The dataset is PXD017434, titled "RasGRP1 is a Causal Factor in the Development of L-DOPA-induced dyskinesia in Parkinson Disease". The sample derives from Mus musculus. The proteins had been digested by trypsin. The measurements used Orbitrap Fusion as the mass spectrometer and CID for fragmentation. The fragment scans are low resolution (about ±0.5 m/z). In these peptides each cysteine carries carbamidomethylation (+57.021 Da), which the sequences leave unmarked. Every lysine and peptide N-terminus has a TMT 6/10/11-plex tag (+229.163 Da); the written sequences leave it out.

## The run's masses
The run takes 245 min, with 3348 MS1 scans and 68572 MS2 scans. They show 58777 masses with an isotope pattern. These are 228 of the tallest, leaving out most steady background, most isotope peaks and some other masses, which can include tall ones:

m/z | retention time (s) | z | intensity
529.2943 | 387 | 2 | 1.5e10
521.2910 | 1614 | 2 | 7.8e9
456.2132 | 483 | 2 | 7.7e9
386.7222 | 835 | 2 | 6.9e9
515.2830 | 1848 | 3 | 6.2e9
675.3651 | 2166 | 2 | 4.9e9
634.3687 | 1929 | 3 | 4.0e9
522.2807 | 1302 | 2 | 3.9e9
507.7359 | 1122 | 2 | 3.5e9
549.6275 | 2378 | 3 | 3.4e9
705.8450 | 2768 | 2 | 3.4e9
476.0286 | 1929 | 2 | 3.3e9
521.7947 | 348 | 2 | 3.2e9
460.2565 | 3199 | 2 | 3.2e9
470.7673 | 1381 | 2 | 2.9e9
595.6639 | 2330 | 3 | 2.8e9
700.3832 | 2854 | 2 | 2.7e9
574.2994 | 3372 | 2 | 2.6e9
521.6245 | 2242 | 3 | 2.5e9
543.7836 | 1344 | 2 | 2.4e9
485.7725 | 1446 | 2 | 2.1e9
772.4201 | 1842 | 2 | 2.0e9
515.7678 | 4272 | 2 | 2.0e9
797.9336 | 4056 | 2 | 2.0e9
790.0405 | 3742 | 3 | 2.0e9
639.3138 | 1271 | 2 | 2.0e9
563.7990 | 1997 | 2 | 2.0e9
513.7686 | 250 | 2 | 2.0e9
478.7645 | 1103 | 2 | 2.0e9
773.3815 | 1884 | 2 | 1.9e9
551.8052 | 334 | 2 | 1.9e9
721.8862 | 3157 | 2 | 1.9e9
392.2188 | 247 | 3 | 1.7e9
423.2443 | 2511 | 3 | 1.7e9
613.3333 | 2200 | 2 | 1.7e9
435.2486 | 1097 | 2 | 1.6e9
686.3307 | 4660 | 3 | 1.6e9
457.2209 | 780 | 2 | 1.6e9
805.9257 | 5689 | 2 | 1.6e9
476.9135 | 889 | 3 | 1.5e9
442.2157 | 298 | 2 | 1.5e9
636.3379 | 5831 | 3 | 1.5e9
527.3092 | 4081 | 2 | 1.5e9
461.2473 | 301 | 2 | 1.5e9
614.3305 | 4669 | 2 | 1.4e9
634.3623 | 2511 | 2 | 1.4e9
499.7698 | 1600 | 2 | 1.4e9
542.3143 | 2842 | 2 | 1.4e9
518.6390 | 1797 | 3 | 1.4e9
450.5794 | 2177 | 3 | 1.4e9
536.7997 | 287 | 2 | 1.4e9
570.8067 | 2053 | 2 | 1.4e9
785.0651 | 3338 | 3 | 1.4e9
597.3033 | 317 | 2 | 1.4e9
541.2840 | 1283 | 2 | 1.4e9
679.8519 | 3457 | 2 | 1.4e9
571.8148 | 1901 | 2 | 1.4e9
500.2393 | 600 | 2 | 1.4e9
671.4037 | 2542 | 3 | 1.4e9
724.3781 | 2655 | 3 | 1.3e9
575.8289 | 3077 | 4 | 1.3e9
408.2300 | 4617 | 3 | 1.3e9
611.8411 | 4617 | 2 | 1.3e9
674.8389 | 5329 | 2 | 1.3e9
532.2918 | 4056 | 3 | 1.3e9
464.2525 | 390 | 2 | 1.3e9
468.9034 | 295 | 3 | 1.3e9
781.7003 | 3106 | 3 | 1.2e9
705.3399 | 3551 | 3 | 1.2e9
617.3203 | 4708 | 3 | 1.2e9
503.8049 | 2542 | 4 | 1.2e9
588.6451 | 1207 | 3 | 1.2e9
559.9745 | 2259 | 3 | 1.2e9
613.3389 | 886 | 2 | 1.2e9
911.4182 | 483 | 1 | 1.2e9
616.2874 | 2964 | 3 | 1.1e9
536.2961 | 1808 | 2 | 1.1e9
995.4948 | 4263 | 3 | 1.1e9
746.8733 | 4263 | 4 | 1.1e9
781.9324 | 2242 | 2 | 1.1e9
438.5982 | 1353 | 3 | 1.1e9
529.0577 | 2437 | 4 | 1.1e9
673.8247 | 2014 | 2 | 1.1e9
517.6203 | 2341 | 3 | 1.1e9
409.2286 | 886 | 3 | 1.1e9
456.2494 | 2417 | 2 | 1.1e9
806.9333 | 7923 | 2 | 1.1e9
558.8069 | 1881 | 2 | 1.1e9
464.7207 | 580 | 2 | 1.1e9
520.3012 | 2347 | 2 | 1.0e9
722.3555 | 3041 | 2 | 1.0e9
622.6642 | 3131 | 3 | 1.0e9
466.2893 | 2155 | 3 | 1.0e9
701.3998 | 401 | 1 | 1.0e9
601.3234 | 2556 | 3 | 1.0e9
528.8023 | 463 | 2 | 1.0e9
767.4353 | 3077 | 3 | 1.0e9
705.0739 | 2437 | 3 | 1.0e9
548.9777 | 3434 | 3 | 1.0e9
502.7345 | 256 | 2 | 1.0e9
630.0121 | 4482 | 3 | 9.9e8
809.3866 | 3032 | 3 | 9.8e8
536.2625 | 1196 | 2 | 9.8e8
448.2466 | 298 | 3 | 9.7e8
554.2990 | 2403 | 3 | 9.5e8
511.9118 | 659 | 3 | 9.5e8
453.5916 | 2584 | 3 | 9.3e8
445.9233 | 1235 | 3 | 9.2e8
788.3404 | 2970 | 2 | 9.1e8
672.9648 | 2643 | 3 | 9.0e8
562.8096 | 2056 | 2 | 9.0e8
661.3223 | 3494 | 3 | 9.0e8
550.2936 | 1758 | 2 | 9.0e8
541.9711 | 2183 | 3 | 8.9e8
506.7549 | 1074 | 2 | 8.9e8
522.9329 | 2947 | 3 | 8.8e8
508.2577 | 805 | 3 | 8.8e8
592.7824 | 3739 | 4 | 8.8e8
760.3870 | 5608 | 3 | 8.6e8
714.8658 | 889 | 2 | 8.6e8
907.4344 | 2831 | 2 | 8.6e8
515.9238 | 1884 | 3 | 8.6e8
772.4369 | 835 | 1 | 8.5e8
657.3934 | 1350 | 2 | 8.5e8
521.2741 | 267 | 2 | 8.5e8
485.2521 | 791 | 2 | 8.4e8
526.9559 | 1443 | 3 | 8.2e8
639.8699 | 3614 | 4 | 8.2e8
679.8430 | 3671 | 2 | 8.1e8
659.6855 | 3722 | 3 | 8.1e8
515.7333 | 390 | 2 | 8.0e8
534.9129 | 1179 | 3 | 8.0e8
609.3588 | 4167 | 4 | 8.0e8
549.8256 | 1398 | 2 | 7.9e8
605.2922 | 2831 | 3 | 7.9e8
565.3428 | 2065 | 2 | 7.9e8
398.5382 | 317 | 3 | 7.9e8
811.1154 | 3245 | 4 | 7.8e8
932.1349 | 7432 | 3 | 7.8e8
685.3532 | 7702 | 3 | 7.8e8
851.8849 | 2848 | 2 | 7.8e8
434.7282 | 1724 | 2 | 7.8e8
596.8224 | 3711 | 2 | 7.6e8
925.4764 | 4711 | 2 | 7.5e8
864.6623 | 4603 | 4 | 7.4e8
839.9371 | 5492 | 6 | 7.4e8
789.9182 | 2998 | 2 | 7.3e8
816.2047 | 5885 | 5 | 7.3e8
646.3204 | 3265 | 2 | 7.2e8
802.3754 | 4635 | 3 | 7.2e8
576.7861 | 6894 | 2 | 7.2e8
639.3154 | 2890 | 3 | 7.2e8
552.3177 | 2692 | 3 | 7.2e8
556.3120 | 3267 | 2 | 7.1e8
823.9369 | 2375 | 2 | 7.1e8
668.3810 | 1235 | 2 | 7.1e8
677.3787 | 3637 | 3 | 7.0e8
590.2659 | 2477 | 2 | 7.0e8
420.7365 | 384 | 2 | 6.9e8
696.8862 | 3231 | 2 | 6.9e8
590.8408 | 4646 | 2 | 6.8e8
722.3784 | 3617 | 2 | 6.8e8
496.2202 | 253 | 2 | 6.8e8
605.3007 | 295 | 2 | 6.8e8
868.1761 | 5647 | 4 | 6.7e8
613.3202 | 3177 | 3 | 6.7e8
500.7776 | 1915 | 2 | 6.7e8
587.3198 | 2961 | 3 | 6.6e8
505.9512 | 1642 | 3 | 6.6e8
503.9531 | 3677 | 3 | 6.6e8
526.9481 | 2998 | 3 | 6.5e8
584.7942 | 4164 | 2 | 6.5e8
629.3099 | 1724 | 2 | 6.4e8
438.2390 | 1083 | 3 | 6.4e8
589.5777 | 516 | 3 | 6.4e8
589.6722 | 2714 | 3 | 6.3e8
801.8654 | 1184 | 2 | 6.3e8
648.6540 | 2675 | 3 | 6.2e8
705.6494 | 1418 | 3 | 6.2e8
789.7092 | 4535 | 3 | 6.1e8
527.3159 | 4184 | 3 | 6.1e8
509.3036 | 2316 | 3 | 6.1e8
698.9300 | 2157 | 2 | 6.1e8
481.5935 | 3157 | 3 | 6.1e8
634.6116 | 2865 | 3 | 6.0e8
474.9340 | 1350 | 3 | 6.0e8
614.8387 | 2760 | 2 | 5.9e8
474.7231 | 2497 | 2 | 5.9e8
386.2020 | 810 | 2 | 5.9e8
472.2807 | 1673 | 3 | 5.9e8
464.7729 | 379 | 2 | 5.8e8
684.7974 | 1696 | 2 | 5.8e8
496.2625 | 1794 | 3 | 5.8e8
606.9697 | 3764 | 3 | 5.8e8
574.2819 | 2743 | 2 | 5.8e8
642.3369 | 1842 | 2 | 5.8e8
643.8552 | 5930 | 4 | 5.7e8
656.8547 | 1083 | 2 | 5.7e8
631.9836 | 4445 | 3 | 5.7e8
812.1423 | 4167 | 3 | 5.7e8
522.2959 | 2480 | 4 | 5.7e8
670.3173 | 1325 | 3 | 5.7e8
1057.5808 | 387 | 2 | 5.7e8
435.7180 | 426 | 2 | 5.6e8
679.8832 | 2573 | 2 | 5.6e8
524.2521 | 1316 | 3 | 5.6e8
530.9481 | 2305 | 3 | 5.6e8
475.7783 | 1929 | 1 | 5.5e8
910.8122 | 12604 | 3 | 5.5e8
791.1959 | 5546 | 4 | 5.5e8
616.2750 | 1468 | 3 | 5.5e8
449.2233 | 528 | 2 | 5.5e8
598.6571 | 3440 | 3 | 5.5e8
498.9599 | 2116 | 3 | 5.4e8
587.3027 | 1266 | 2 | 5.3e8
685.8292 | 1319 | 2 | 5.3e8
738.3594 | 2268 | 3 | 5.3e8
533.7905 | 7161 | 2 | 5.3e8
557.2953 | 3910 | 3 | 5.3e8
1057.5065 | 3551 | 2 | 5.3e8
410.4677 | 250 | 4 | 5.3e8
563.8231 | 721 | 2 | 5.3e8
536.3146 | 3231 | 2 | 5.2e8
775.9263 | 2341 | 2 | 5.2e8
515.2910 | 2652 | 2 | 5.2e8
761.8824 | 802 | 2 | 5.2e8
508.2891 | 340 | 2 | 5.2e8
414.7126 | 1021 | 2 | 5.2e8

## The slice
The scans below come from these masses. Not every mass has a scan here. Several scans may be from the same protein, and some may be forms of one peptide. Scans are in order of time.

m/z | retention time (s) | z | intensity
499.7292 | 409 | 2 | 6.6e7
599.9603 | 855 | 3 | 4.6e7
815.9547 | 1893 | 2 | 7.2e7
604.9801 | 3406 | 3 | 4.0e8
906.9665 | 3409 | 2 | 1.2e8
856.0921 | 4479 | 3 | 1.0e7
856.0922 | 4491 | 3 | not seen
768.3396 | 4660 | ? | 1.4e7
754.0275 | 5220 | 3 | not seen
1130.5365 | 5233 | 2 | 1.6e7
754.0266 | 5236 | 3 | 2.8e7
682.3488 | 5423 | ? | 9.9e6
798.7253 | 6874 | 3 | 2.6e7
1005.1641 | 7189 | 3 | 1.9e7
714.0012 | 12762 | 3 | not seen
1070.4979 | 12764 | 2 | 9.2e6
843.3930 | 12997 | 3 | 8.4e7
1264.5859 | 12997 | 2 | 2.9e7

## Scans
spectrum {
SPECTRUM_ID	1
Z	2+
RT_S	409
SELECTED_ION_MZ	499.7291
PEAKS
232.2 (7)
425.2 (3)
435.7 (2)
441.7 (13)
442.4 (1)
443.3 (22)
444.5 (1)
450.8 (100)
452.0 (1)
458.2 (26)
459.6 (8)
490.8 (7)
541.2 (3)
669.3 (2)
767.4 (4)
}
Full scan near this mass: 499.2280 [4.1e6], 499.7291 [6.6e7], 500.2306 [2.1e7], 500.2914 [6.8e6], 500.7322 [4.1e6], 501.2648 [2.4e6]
Leading candidate: GSS[Phospho]PEGR
How sure: uncertain
Alternative assignments: GS[Phospho]SPEGR (outside chance)
The fragments leave the site open.
Peak assignments, assuming the first:
232.2  y2 +GR
458.2  y4 +PE
541.2  b3 +GSS[Phospho]
767.4  b5 +PE
443.3  b3-H3PO4
669.3  b5-H3PO4
450.8  p-H3PO4^2+
490.8  p-H2O^2+

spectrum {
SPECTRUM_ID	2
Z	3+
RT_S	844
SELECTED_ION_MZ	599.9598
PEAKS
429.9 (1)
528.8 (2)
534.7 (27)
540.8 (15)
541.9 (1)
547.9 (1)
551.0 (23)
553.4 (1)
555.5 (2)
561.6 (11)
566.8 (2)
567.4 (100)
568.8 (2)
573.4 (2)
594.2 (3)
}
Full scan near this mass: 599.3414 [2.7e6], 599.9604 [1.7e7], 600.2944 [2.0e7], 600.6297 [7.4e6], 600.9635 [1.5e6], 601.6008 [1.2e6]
Leading candidate: no confident match

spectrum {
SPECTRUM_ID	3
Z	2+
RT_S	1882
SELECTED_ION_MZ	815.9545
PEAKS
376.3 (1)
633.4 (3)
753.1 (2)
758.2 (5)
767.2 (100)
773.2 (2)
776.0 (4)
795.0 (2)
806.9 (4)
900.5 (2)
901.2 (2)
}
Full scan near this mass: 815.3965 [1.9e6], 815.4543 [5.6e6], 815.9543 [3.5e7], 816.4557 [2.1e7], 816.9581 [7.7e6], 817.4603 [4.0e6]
Leading candidate: KTET[Phospho]QEK
How sure: uncertain
Alternative assignments: KT[Phospho]ETQEK (uncertain)
The fragments leave the site open.
Peak assignments, assuming the first:
376.3  y1 +K
633.4  y3 +QE
900.5  b4-H3PO4
767.2  p-H3PO4^2+
806.9  p-H2O^2+

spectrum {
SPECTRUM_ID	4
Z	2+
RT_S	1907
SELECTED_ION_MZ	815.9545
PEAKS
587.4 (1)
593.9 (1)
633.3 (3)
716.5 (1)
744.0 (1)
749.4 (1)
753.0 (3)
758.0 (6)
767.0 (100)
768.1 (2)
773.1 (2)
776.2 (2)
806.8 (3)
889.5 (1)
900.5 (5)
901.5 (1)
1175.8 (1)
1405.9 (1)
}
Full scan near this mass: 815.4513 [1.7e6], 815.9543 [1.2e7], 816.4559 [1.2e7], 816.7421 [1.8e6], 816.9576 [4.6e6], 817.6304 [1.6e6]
Leading candidate: KTET[Phospho]QEK
How sure: favoured
Alternative assignments: KT[Phospho]ETQEK (outside chance)
The fragments leave the site open.
Peak assignments, assuming the first:
633.3  y3 +QEK
587.4  b1 +K
716.5  y4-H3PO4
900.5  b4-H3PO4
767.0  p-H3PO4^2+
806.8  p-H2O^2+
901.5  b4-H3PO4 iso1

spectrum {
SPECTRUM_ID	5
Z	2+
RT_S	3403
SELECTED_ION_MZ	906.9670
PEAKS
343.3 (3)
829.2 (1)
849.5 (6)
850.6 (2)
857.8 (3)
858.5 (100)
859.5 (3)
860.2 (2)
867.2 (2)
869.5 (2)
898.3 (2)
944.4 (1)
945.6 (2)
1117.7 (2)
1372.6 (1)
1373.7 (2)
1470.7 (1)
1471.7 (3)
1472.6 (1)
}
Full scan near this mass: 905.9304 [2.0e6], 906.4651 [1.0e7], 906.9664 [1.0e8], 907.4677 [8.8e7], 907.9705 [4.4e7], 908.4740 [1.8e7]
Leading candidate: KS[Phospho]DAGISSADAPR
How sure: uncertain
Alternative assignments: KSDAGISS[Phospho]ADAPR (outside chance)
The fragments leave the site open.
Peak assignments, assuming the first:
343.3  y3 +APR
869.5  b3 +KS[Phospho]D
1470.7  b10
1372.6  b10-H3PO4

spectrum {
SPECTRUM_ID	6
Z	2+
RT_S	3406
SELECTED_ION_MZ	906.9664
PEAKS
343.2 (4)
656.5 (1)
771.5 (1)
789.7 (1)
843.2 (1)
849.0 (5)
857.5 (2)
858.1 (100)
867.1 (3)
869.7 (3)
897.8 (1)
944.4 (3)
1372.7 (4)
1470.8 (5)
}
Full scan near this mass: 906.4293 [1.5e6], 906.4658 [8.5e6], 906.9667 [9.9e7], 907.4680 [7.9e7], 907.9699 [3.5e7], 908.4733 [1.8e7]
Leading candidate: KS[Phospho]DAGISSADAPR
How sure: probable
Peak assignments:
343.2  y3 +APR
944.4  y10
869.7  b3 +KS[Phospho]D
1470.8  b10
656.5  b2-H3PO4
771.5  b3-H3PO4
1372.7  b10-H3PO4
858.1  p-H3PO4^2+

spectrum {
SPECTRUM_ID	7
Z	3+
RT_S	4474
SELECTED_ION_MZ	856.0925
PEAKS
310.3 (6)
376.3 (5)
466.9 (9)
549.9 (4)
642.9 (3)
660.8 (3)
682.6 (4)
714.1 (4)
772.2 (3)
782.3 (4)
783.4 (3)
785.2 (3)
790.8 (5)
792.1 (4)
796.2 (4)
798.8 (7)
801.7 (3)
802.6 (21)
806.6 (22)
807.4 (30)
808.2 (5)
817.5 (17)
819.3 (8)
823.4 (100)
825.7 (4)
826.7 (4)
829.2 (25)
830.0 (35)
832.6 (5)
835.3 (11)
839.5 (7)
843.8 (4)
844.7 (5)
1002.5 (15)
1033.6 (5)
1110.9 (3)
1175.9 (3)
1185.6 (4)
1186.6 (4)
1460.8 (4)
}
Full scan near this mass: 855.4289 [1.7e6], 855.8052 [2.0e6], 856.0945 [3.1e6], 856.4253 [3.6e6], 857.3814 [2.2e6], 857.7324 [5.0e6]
Leading candidate: M[Oxidation]GPSSSPIPSPS[Phospho]PSPTDSKR
How sure: outside chance
Alternative assignments: M[Oxidation]GPSSSPIPSPSPS[Phospho]PTDSKR (outside chance); M[Oxidation]GPSSSPIPS[Phospho]PSPSPTDSKR (outside chance)
The fragments leave the site open.
Peak assignments, assuming the first:
310.3  y3^2+ +SKR
835.3  y5 +TD
466.9  y6^2+ +P
792.1  b6
1185.6  y9-H3PO4
817.5  b15-H3PO4^2+ or b14^2+
1002.5  b8 or y7-NH3
823.4  p-H3PO4^3+

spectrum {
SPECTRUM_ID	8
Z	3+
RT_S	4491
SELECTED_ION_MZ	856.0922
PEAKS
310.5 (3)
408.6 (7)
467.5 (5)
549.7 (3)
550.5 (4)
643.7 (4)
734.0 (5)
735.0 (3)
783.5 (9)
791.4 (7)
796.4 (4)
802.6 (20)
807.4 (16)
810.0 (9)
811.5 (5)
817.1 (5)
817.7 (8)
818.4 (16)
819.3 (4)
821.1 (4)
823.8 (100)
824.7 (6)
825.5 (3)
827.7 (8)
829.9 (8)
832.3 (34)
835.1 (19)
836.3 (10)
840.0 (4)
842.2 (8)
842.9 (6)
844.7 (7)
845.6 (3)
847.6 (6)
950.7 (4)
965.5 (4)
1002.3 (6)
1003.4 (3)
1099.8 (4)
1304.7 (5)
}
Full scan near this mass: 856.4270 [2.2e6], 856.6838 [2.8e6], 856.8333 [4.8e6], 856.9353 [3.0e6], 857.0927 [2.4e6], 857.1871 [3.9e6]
Leading candidate: M[Oxidation]GPSSSPIPSPSPS[Phospho]PTDSKR
How sure: outside chance
Alternative assignments: M[Oxidation]GPSSSPIPSPS[Phospho]PSPTDSKR (outside chance); M[Oxidation]GPSSSPIPS[Phospho]PSPSPTDSKR (outside chance); M[Oxidation]GPSSSPIPSPSPSPTDS[Phospho]KR (outside chance)
The fragments leave the site open.
Peak assignments, assuming the first:
835.1  y5
1002.3  b8
817.7  b14^2+
549.7  y8-H3PO4^2+
823.8  p-H3PO4^3+
1003.4  b8 iso1

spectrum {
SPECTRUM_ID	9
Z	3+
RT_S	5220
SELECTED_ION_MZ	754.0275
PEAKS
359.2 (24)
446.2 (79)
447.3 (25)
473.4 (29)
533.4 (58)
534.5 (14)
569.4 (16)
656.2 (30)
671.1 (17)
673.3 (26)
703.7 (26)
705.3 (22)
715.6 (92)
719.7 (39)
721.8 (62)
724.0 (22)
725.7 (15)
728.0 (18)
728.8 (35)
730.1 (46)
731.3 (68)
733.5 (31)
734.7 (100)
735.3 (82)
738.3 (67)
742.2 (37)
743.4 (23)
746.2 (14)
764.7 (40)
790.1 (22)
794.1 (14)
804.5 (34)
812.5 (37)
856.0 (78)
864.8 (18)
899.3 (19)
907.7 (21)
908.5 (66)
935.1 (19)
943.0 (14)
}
Leading candidate: QSS[Phospho]VTSQSQDVASLSSPSR
How sure: uncertain
Alternative assignments: QS[Phospho]SVTSQSQDVASLSSPSR (outside chance)
The fragments leave the site open.
Peak assignments, assuming the first:
359.2  y3 +PSR
446.2  y4 +S
533.4  y5 +S
733.5  y7 +SL
804.5  y8 +A
812.5  b5
728.8  b11^2+
764.7  b12^2+ +A
864.8  b14^2+ +SL
715.6  b12-H3PO4^2+
721.8  p-H3PO4^3+
447.3  y4 iso1
534.5  y5 iso1

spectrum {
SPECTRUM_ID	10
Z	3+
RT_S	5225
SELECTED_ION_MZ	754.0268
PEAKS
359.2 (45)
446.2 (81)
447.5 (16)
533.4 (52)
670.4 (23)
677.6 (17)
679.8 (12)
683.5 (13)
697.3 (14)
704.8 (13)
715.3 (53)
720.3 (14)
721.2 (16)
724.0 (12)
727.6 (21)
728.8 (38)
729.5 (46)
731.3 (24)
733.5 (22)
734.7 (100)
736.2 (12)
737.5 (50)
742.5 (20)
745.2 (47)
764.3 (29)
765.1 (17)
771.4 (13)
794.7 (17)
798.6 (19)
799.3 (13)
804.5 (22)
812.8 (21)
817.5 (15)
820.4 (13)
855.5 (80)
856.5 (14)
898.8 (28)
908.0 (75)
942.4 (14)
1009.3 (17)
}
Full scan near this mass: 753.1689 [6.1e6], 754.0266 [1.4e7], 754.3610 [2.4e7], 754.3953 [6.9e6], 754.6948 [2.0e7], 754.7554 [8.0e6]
Leading candidate: QS[Phospho]SVTSQSQDVASLSSPSR
How sure: uncertain
Alternative assignments: QSS[Phospho]VTSQSQDVASLSSPSR (outside chance); QSSVTSQS[Phospho]QDVASLSSPSR (outside chance); QSSVT[Phospho]SQSQDVASLSSPSR (outside chance)
The fragments leave the site open.
Peak assignments, assuming the first:
359.2  y3 +PSR
446.2  y4 +S
533.4  y5 +S
733.5  y7 +SL
804.5  y8 +A
728.8  b11^2+
764.3  b12^2+ +A
908.0  b15^2+ +SLS
670.4  b10-H2O^2+
855.5  b14-H2O^2+

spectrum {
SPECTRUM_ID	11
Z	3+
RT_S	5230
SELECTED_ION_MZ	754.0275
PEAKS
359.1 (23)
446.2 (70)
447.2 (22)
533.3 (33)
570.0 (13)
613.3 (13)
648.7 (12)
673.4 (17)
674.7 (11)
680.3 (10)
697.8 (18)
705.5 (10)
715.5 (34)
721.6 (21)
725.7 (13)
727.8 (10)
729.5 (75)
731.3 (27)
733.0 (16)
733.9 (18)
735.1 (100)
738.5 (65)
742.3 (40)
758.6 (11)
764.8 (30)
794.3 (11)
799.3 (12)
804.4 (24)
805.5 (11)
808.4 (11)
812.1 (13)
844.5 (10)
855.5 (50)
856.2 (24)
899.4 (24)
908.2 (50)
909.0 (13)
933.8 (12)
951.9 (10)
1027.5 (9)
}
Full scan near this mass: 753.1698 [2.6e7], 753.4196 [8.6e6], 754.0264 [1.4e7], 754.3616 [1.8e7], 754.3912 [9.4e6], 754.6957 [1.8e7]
Leading candidate: QS[Phospho]SVTSQSQDVASLSSPSR
How sure: uncertain
Alternative assignments: QSS[Phospho]VTSQSQDVASLSSPSR (uncertain)
The fragments leave the site open.
Peak assignments, assuming the first:
359.1  y3 +PSR
446.2  y4 +S
533.3  y5 +S
804.4  y8 +ASL
899.4  b6
1027.5  b7 +Q
764.8  b12^2+
908.2  b15^2+ +SLS
613.3  b4-H3PO4
794.3  b5-H2O
680.3  b11-H3PO4^2+
715.5  b12-H3PO4^2+
855.5  b14-H2O^2+
951.9  y18^2+ or b16^2+
721.6  p-H3PO4^3+
447.2  y4 iso1
805.5  y8 iso1

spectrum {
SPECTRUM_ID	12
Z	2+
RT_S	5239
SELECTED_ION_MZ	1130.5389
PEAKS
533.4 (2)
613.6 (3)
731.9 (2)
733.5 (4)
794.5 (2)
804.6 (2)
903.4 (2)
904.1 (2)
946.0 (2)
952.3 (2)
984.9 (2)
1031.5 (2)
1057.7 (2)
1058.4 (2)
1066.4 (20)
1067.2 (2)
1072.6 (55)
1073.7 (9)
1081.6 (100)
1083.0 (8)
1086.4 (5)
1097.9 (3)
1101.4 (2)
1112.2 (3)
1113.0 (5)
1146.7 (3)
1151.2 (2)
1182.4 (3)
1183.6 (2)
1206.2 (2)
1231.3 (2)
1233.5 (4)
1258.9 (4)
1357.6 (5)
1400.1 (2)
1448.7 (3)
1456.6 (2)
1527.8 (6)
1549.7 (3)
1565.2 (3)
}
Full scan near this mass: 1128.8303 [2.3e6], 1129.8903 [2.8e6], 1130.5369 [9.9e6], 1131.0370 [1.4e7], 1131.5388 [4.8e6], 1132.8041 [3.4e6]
Leading candidate: QS[Phospho]SVTSQSQDVASLSSPSR
How sure: uncertain
Alternative assignments: QSS[Phospho]VTSQSQDVASLSSPSR (uncertain)
The fragments leave the site open.
Peak assignments, assuming the first:
533.4  y5
733.5  y7 +SL
1146.7  y11
1448.7  y14 +SQS
1549.7  y15 +T
1357.6  b10
1456.6  b11 +V
1527.8  b12 +A
613.6  b4-H3PO4
794.5  b5-H2O
1081.6  p-H3PO4^2+

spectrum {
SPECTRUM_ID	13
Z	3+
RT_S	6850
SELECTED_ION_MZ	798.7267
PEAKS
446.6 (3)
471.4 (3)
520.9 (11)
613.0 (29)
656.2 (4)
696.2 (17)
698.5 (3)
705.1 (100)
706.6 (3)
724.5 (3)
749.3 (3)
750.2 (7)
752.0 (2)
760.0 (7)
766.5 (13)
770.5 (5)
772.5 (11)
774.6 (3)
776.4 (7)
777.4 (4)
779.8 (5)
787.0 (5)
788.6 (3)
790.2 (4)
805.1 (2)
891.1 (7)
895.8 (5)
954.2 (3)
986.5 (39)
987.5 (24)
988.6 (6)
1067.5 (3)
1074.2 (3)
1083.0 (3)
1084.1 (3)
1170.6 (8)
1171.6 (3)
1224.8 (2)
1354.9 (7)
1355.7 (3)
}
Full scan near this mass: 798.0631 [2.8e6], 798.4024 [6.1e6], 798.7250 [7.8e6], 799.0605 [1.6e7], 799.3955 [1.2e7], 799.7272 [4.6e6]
Leading candidate: MGPSSSPIPSPSPS[Phospho]PTDSK
How sure: uncertain
Alternative assignments: MGPSSSPIPSPSPSPTDS[Phospho]K (outside chance); MGPSSSPIPSPSPSPT[Phospho]DSK (outside chance)
The fragments leave the site open.
Peak assignments, assuming the first:
520.9  y7^2+
613.0  y9^2+ +PS
705.1  y11^2+ +PS
986.5  b8
1170.6  b10 +PS
696.2  y11-H2O^2+ or y11-NH3^2+
766.5  p-H3PO4^3+
987.5  b8 iso1
1171.6  b10 iso1

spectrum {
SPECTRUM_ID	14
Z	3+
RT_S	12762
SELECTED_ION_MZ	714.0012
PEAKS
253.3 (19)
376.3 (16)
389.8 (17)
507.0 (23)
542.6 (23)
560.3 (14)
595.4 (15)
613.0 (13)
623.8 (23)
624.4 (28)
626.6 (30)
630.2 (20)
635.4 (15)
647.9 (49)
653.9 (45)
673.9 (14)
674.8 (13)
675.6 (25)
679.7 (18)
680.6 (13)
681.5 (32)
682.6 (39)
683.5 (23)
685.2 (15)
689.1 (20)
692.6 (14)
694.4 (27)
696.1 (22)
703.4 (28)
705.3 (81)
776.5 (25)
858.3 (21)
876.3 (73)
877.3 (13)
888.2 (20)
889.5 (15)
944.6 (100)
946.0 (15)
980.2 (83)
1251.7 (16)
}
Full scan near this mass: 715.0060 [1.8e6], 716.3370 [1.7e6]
Leading candidate: TFCGT[Phospho]PDYIAPEIIAY
How sure: uncertain
Alternative assignments: T[Phospho]FCGTPDYIAPEIIAY (uncertain)
The fragments leave the site open.
Peak assignments, assuming the first:
253.3  y2 +AY
705.3  y6
776.5  y7 +A
889.5  y8 +I
876.3  b5
1251.7  b8 +PDY
626.6  b8^2+
682.6  b9^2+ +I
888.2  b13^2+
944.6  b14^2+ +I
980.2  b15^2+ +A
858.3  b5-H2O
673.9  b9-H2O^2+
681.5  p-H3PO4^3+
877.3  b5 iso1

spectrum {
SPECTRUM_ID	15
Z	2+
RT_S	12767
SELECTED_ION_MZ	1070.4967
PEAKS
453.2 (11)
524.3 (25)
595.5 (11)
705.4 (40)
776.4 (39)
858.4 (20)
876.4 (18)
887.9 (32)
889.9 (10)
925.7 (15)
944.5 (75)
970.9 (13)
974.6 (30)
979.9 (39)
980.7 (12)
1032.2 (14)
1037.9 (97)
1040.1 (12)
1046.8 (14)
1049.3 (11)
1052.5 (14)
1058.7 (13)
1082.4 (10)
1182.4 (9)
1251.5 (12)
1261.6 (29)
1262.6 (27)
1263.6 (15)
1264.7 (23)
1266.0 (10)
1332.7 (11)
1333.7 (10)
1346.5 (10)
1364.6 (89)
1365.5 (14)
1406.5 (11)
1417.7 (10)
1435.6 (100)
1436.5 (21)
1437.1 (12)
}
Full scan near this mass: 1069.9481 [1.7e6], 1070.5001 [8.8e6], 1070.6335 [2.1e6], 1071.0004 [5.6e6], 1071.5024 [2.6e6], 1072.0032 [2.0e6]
Leading candidate: TFCGT[Phospho]PDYIAPEIIAY
How sure: favoured
Alternative assignments: T[Phospho]FCGTPDYIAPEIIAY (outside chance)
The fragments leave the site open.
Peak assignments, assuming the first:
705.4  y6
776.4  y7 +A
1052.5  y9 +YI
1264.7  y11 +PD
876.4  b5
1251.5  b8 +PDY
1364.6  b9 +I
1435.6  b10 +A
858.4  b5-H2O
1417.7  b10-H2O
1365.5  b9 iso1
1436.5  b10 iso1

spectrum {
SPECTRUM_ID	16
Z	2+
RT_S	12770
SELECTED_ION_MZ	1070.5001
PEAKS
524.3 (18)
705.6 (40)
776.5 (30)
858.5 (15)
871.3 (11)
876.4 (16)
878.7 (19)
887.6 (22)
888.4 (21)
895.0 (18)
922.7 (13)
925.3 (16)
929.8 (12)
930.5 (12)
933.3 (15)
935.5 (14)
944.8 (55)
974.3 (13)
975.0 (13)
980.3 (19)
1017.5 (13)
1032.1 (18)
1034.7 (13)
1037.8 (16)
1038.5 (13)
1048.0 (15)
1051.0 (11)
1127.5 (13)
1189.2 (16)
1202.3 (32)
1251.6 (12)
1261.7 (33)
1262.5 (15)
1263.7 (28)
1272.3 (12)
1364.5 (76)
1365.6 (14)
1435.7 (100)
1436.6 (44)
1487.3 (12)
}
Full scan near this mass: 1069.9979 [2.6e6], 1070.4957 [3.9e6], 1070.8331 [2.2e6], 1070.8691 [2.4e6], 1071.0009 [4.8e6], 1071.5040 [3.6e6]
Leading candidate: TFCGT[Phospho]PDYIAPEIIAY
How sure: favoured
Peak assignments:
705.6  y6
776.5  y7 +A
876.4  b5
1251.6  b8 +PDY
1364.5  b9 +I
1435.7  b10 +A
858.5  b5-H2O
1365.6  b9 iso1
1436.6  b10 iso1

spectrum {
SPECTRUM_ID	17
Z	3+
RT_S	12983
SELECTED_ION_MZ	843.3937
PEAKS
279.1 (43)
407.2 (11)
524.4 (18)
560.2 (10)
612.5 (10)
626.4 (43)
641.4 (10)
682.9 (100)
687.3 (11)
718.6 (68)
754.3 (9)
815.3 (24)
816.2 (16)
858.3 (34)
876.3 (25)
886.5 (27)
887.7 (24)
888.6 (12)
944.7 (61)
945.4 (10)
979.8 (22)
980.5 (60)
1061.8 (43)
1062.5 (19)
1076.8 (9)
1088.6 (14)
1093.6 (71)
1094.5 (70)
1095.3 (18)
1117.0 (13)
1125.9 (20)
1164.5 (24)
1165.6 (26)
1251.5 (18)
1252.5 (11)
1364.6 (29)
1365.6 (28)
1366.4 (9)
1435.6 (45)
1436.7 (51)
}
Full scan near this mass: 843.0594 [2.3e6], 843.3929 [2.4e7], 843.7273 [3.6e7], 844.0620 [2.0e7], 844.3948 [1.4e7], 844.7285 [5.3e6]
Leading candidate: TFCGT[Phospho]PDYIAPEIIAYQPY
How sure: uncertain
Alternative assignments: TFCGTPDY[Phospho]IAPEIIAYQPY (outside chance)
The fragments leave the site open.
Peak assignments, assuming the first:
279.1  y2 +PY
407.2  y3 +Q
641.4  y5 +AY
754.3  y6 +I
1093.6  y9 +PEI
1164.5  y10 +A
876.3  b5
1251.5  b8 +PDY
626.4  b8^2+
1364.6  b9 +I
682.9  b9^2+
1435.6  b10 +A
718.6  b10^2+
944.7  b14^2+
979.8  b15^2+ +A
1061.8  b16^2+ +Y
1125.9  b17^2+ +Q
858.3  b5-H2O
1076.8  b17-H3PO4^2+
945.4  a6
1252.5  b8 iso1
1365.6  b9 iso1

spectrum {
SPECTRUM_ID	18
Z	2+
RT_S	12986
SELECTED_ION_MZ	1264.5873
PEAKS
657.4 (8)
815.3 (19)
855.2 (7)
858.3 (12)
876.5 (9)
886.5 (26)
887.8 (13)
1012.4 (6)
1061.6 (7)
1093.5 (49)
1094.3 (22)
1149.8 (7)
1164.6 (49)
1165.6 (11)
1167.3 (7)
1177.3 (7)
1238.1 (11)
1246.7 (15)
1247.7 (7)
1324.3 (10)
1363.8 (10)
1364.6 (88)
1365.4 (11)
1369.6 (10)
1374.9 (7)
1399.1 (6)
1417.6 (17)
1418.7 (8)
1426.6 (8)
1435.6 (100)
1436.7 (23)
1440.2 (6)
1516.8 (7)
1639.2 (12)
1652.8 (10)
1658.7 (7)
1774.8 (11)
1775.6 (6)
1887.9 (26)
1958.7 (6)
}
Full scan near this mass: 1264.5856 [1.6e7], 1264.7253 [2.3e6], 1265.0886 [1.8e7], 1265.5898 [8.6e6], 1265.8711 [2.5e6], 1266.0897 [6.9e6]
Leading candidate: TFCGT[Phospho]PDYIAPEIIAYQPY
How sure: favoured
Alternative assignments: T[Phospho]FCGTPDYIAPEIIAYQPY (outside chance)
The fragments leave the site open.
Peak assignments, assuming the first:
1093.5  y9
1164.6  y10 +A
1652.8  y14
876.5  b5
1364.6  b9
1435.6  b10 +A
1774.8  b13 +PEI
1887.9  b14 +I
858.3  b5-H2O
1417.6  b10-H2O
1094.3  y9 iso1
1165.6  y10 iso1
1365.4  b9 iso1
1418.7  b10-H2O iso1
1436.7  b10 iso1
1775.6  b13 iso1

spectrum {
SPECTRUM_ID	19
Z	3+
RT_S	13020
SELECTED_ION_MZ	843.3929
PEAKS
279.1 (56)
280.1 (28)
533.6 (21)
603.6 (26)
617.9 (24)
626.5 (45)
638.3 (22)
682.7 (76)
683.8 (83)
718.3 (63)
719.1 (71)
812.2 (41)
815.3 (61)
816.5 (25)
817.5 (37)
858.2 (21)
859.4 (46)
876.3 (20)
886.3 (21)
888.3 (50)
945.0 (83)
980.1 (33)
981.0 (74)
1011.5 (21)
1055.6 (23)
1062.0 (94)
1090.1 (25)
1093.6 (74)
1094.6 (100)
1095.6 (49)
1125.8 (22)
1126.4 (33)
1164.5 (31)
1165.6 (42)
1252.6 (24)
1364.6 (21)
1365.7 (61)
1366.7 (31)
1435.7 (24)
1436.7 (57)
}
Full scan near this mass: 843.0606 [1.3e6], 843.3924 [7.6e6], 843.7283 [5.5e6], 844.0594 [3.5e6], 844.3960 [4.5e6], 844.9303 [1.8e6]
Leading candidate: TFCGTPDY[Phospho]IAPEIIAYQPY
How sure: uncertain
Alternative assignments: TFCGT[Phospho]PDYIAPEIIAYQPY (outside chance)
The fragments leave the site open.
Peak assignments, assuming the first:
279.1  y2 +PY
1093.6  y9
1164.5  y10 +A
638.3  b3 +TFC
1364.6  b9
682.7  b9^2+
1435.7  b10 +A
718.3  b10^2+
888.3  b13^2+ +PEI
980.1  b15^2+ +IA
1125.8  b17^2+ +YQ

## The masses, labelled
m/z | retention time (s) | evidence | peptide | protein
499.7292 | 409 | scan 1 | GSS[Phospho]PEGR (only a guess) | Ajm1, if the peptide is right
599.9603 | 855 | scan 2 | unknown | -
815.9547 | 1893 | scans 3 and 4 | KTET[Phospho]QEK (site uncertain) | Tmsb4x (or a close relative)
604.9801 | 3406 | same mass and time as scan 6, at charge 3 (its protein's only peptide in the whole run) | KS[Phospho]DAGISSADAPR | Lingo1 (rests on one peptide)
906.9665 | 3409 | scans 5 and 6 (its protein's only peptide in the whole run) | KS[Phospho]DAGISSADAPR | Lingo1 (rests on one peptide)
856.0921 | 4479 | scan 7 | M[Oxidation]GPSSSPIPSPS[Phospho]PSPTDSKR (site uncertain) | Prkcg
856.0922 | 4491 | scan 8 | M[Oxidation]GPSSSPIPSPSPS[Phospho]PTDSKR (only a guess) | Prkcg, if the peptide is right
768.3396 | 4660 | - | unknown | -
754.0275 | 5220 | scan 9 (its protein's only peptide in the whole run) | QSS[Phospho]VTSQSQDVASLSSPSR (site uncertain) | Atp2b2 (rests on one peptide)
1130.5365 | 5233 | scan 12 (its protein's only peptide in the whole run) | QS[Phospho]SVTSQSQDVASLSSPSR (site uncertain) | Atp2b2 (rests on one peptide)
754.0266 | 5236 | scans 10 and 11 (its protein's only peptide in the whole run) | QS[Phospho]SVTSQSQDVASLSSPSR (site uncertain) | Atp2b2 (rests on one peptide)
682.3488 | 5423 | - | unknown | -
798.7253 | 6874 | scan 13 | MGPSSSPIPSPSPS[Phospho]PTDSK (site uncertain) | Prkcg
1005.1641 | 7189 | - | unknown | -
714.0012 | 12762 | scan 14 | TFCGT[Phospho]PDYIAPEIIAY (site uncertain) | Prkcg (or a close relative)
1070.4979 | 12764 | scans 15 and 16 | TFCGT[Phospho]PDYIAPEIIAY (site uncertain) | Prkcg (or a close relative)
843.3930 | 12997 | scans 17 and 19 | TFCGT[Phospho]PDYIAPEIIAYQPY (site uncertain) | Prkcg (or a close relative)
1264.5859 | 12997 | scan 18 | TFCGT[Phospho]PDYIAPEIIAYQPY (site uncertain) | Prkcg (or a close relative)

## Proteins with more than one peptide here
- Scans 7, 13, 14, 15, 17 and 18: 4 peptides of Protein kinase C gamma type (Prkcg, P63318). These scans cover residues 317-336 and 514-532 of its 697 residues. 2 of the peptides could also come from a close relative. Scans 8, 16 and 19 may belong here too.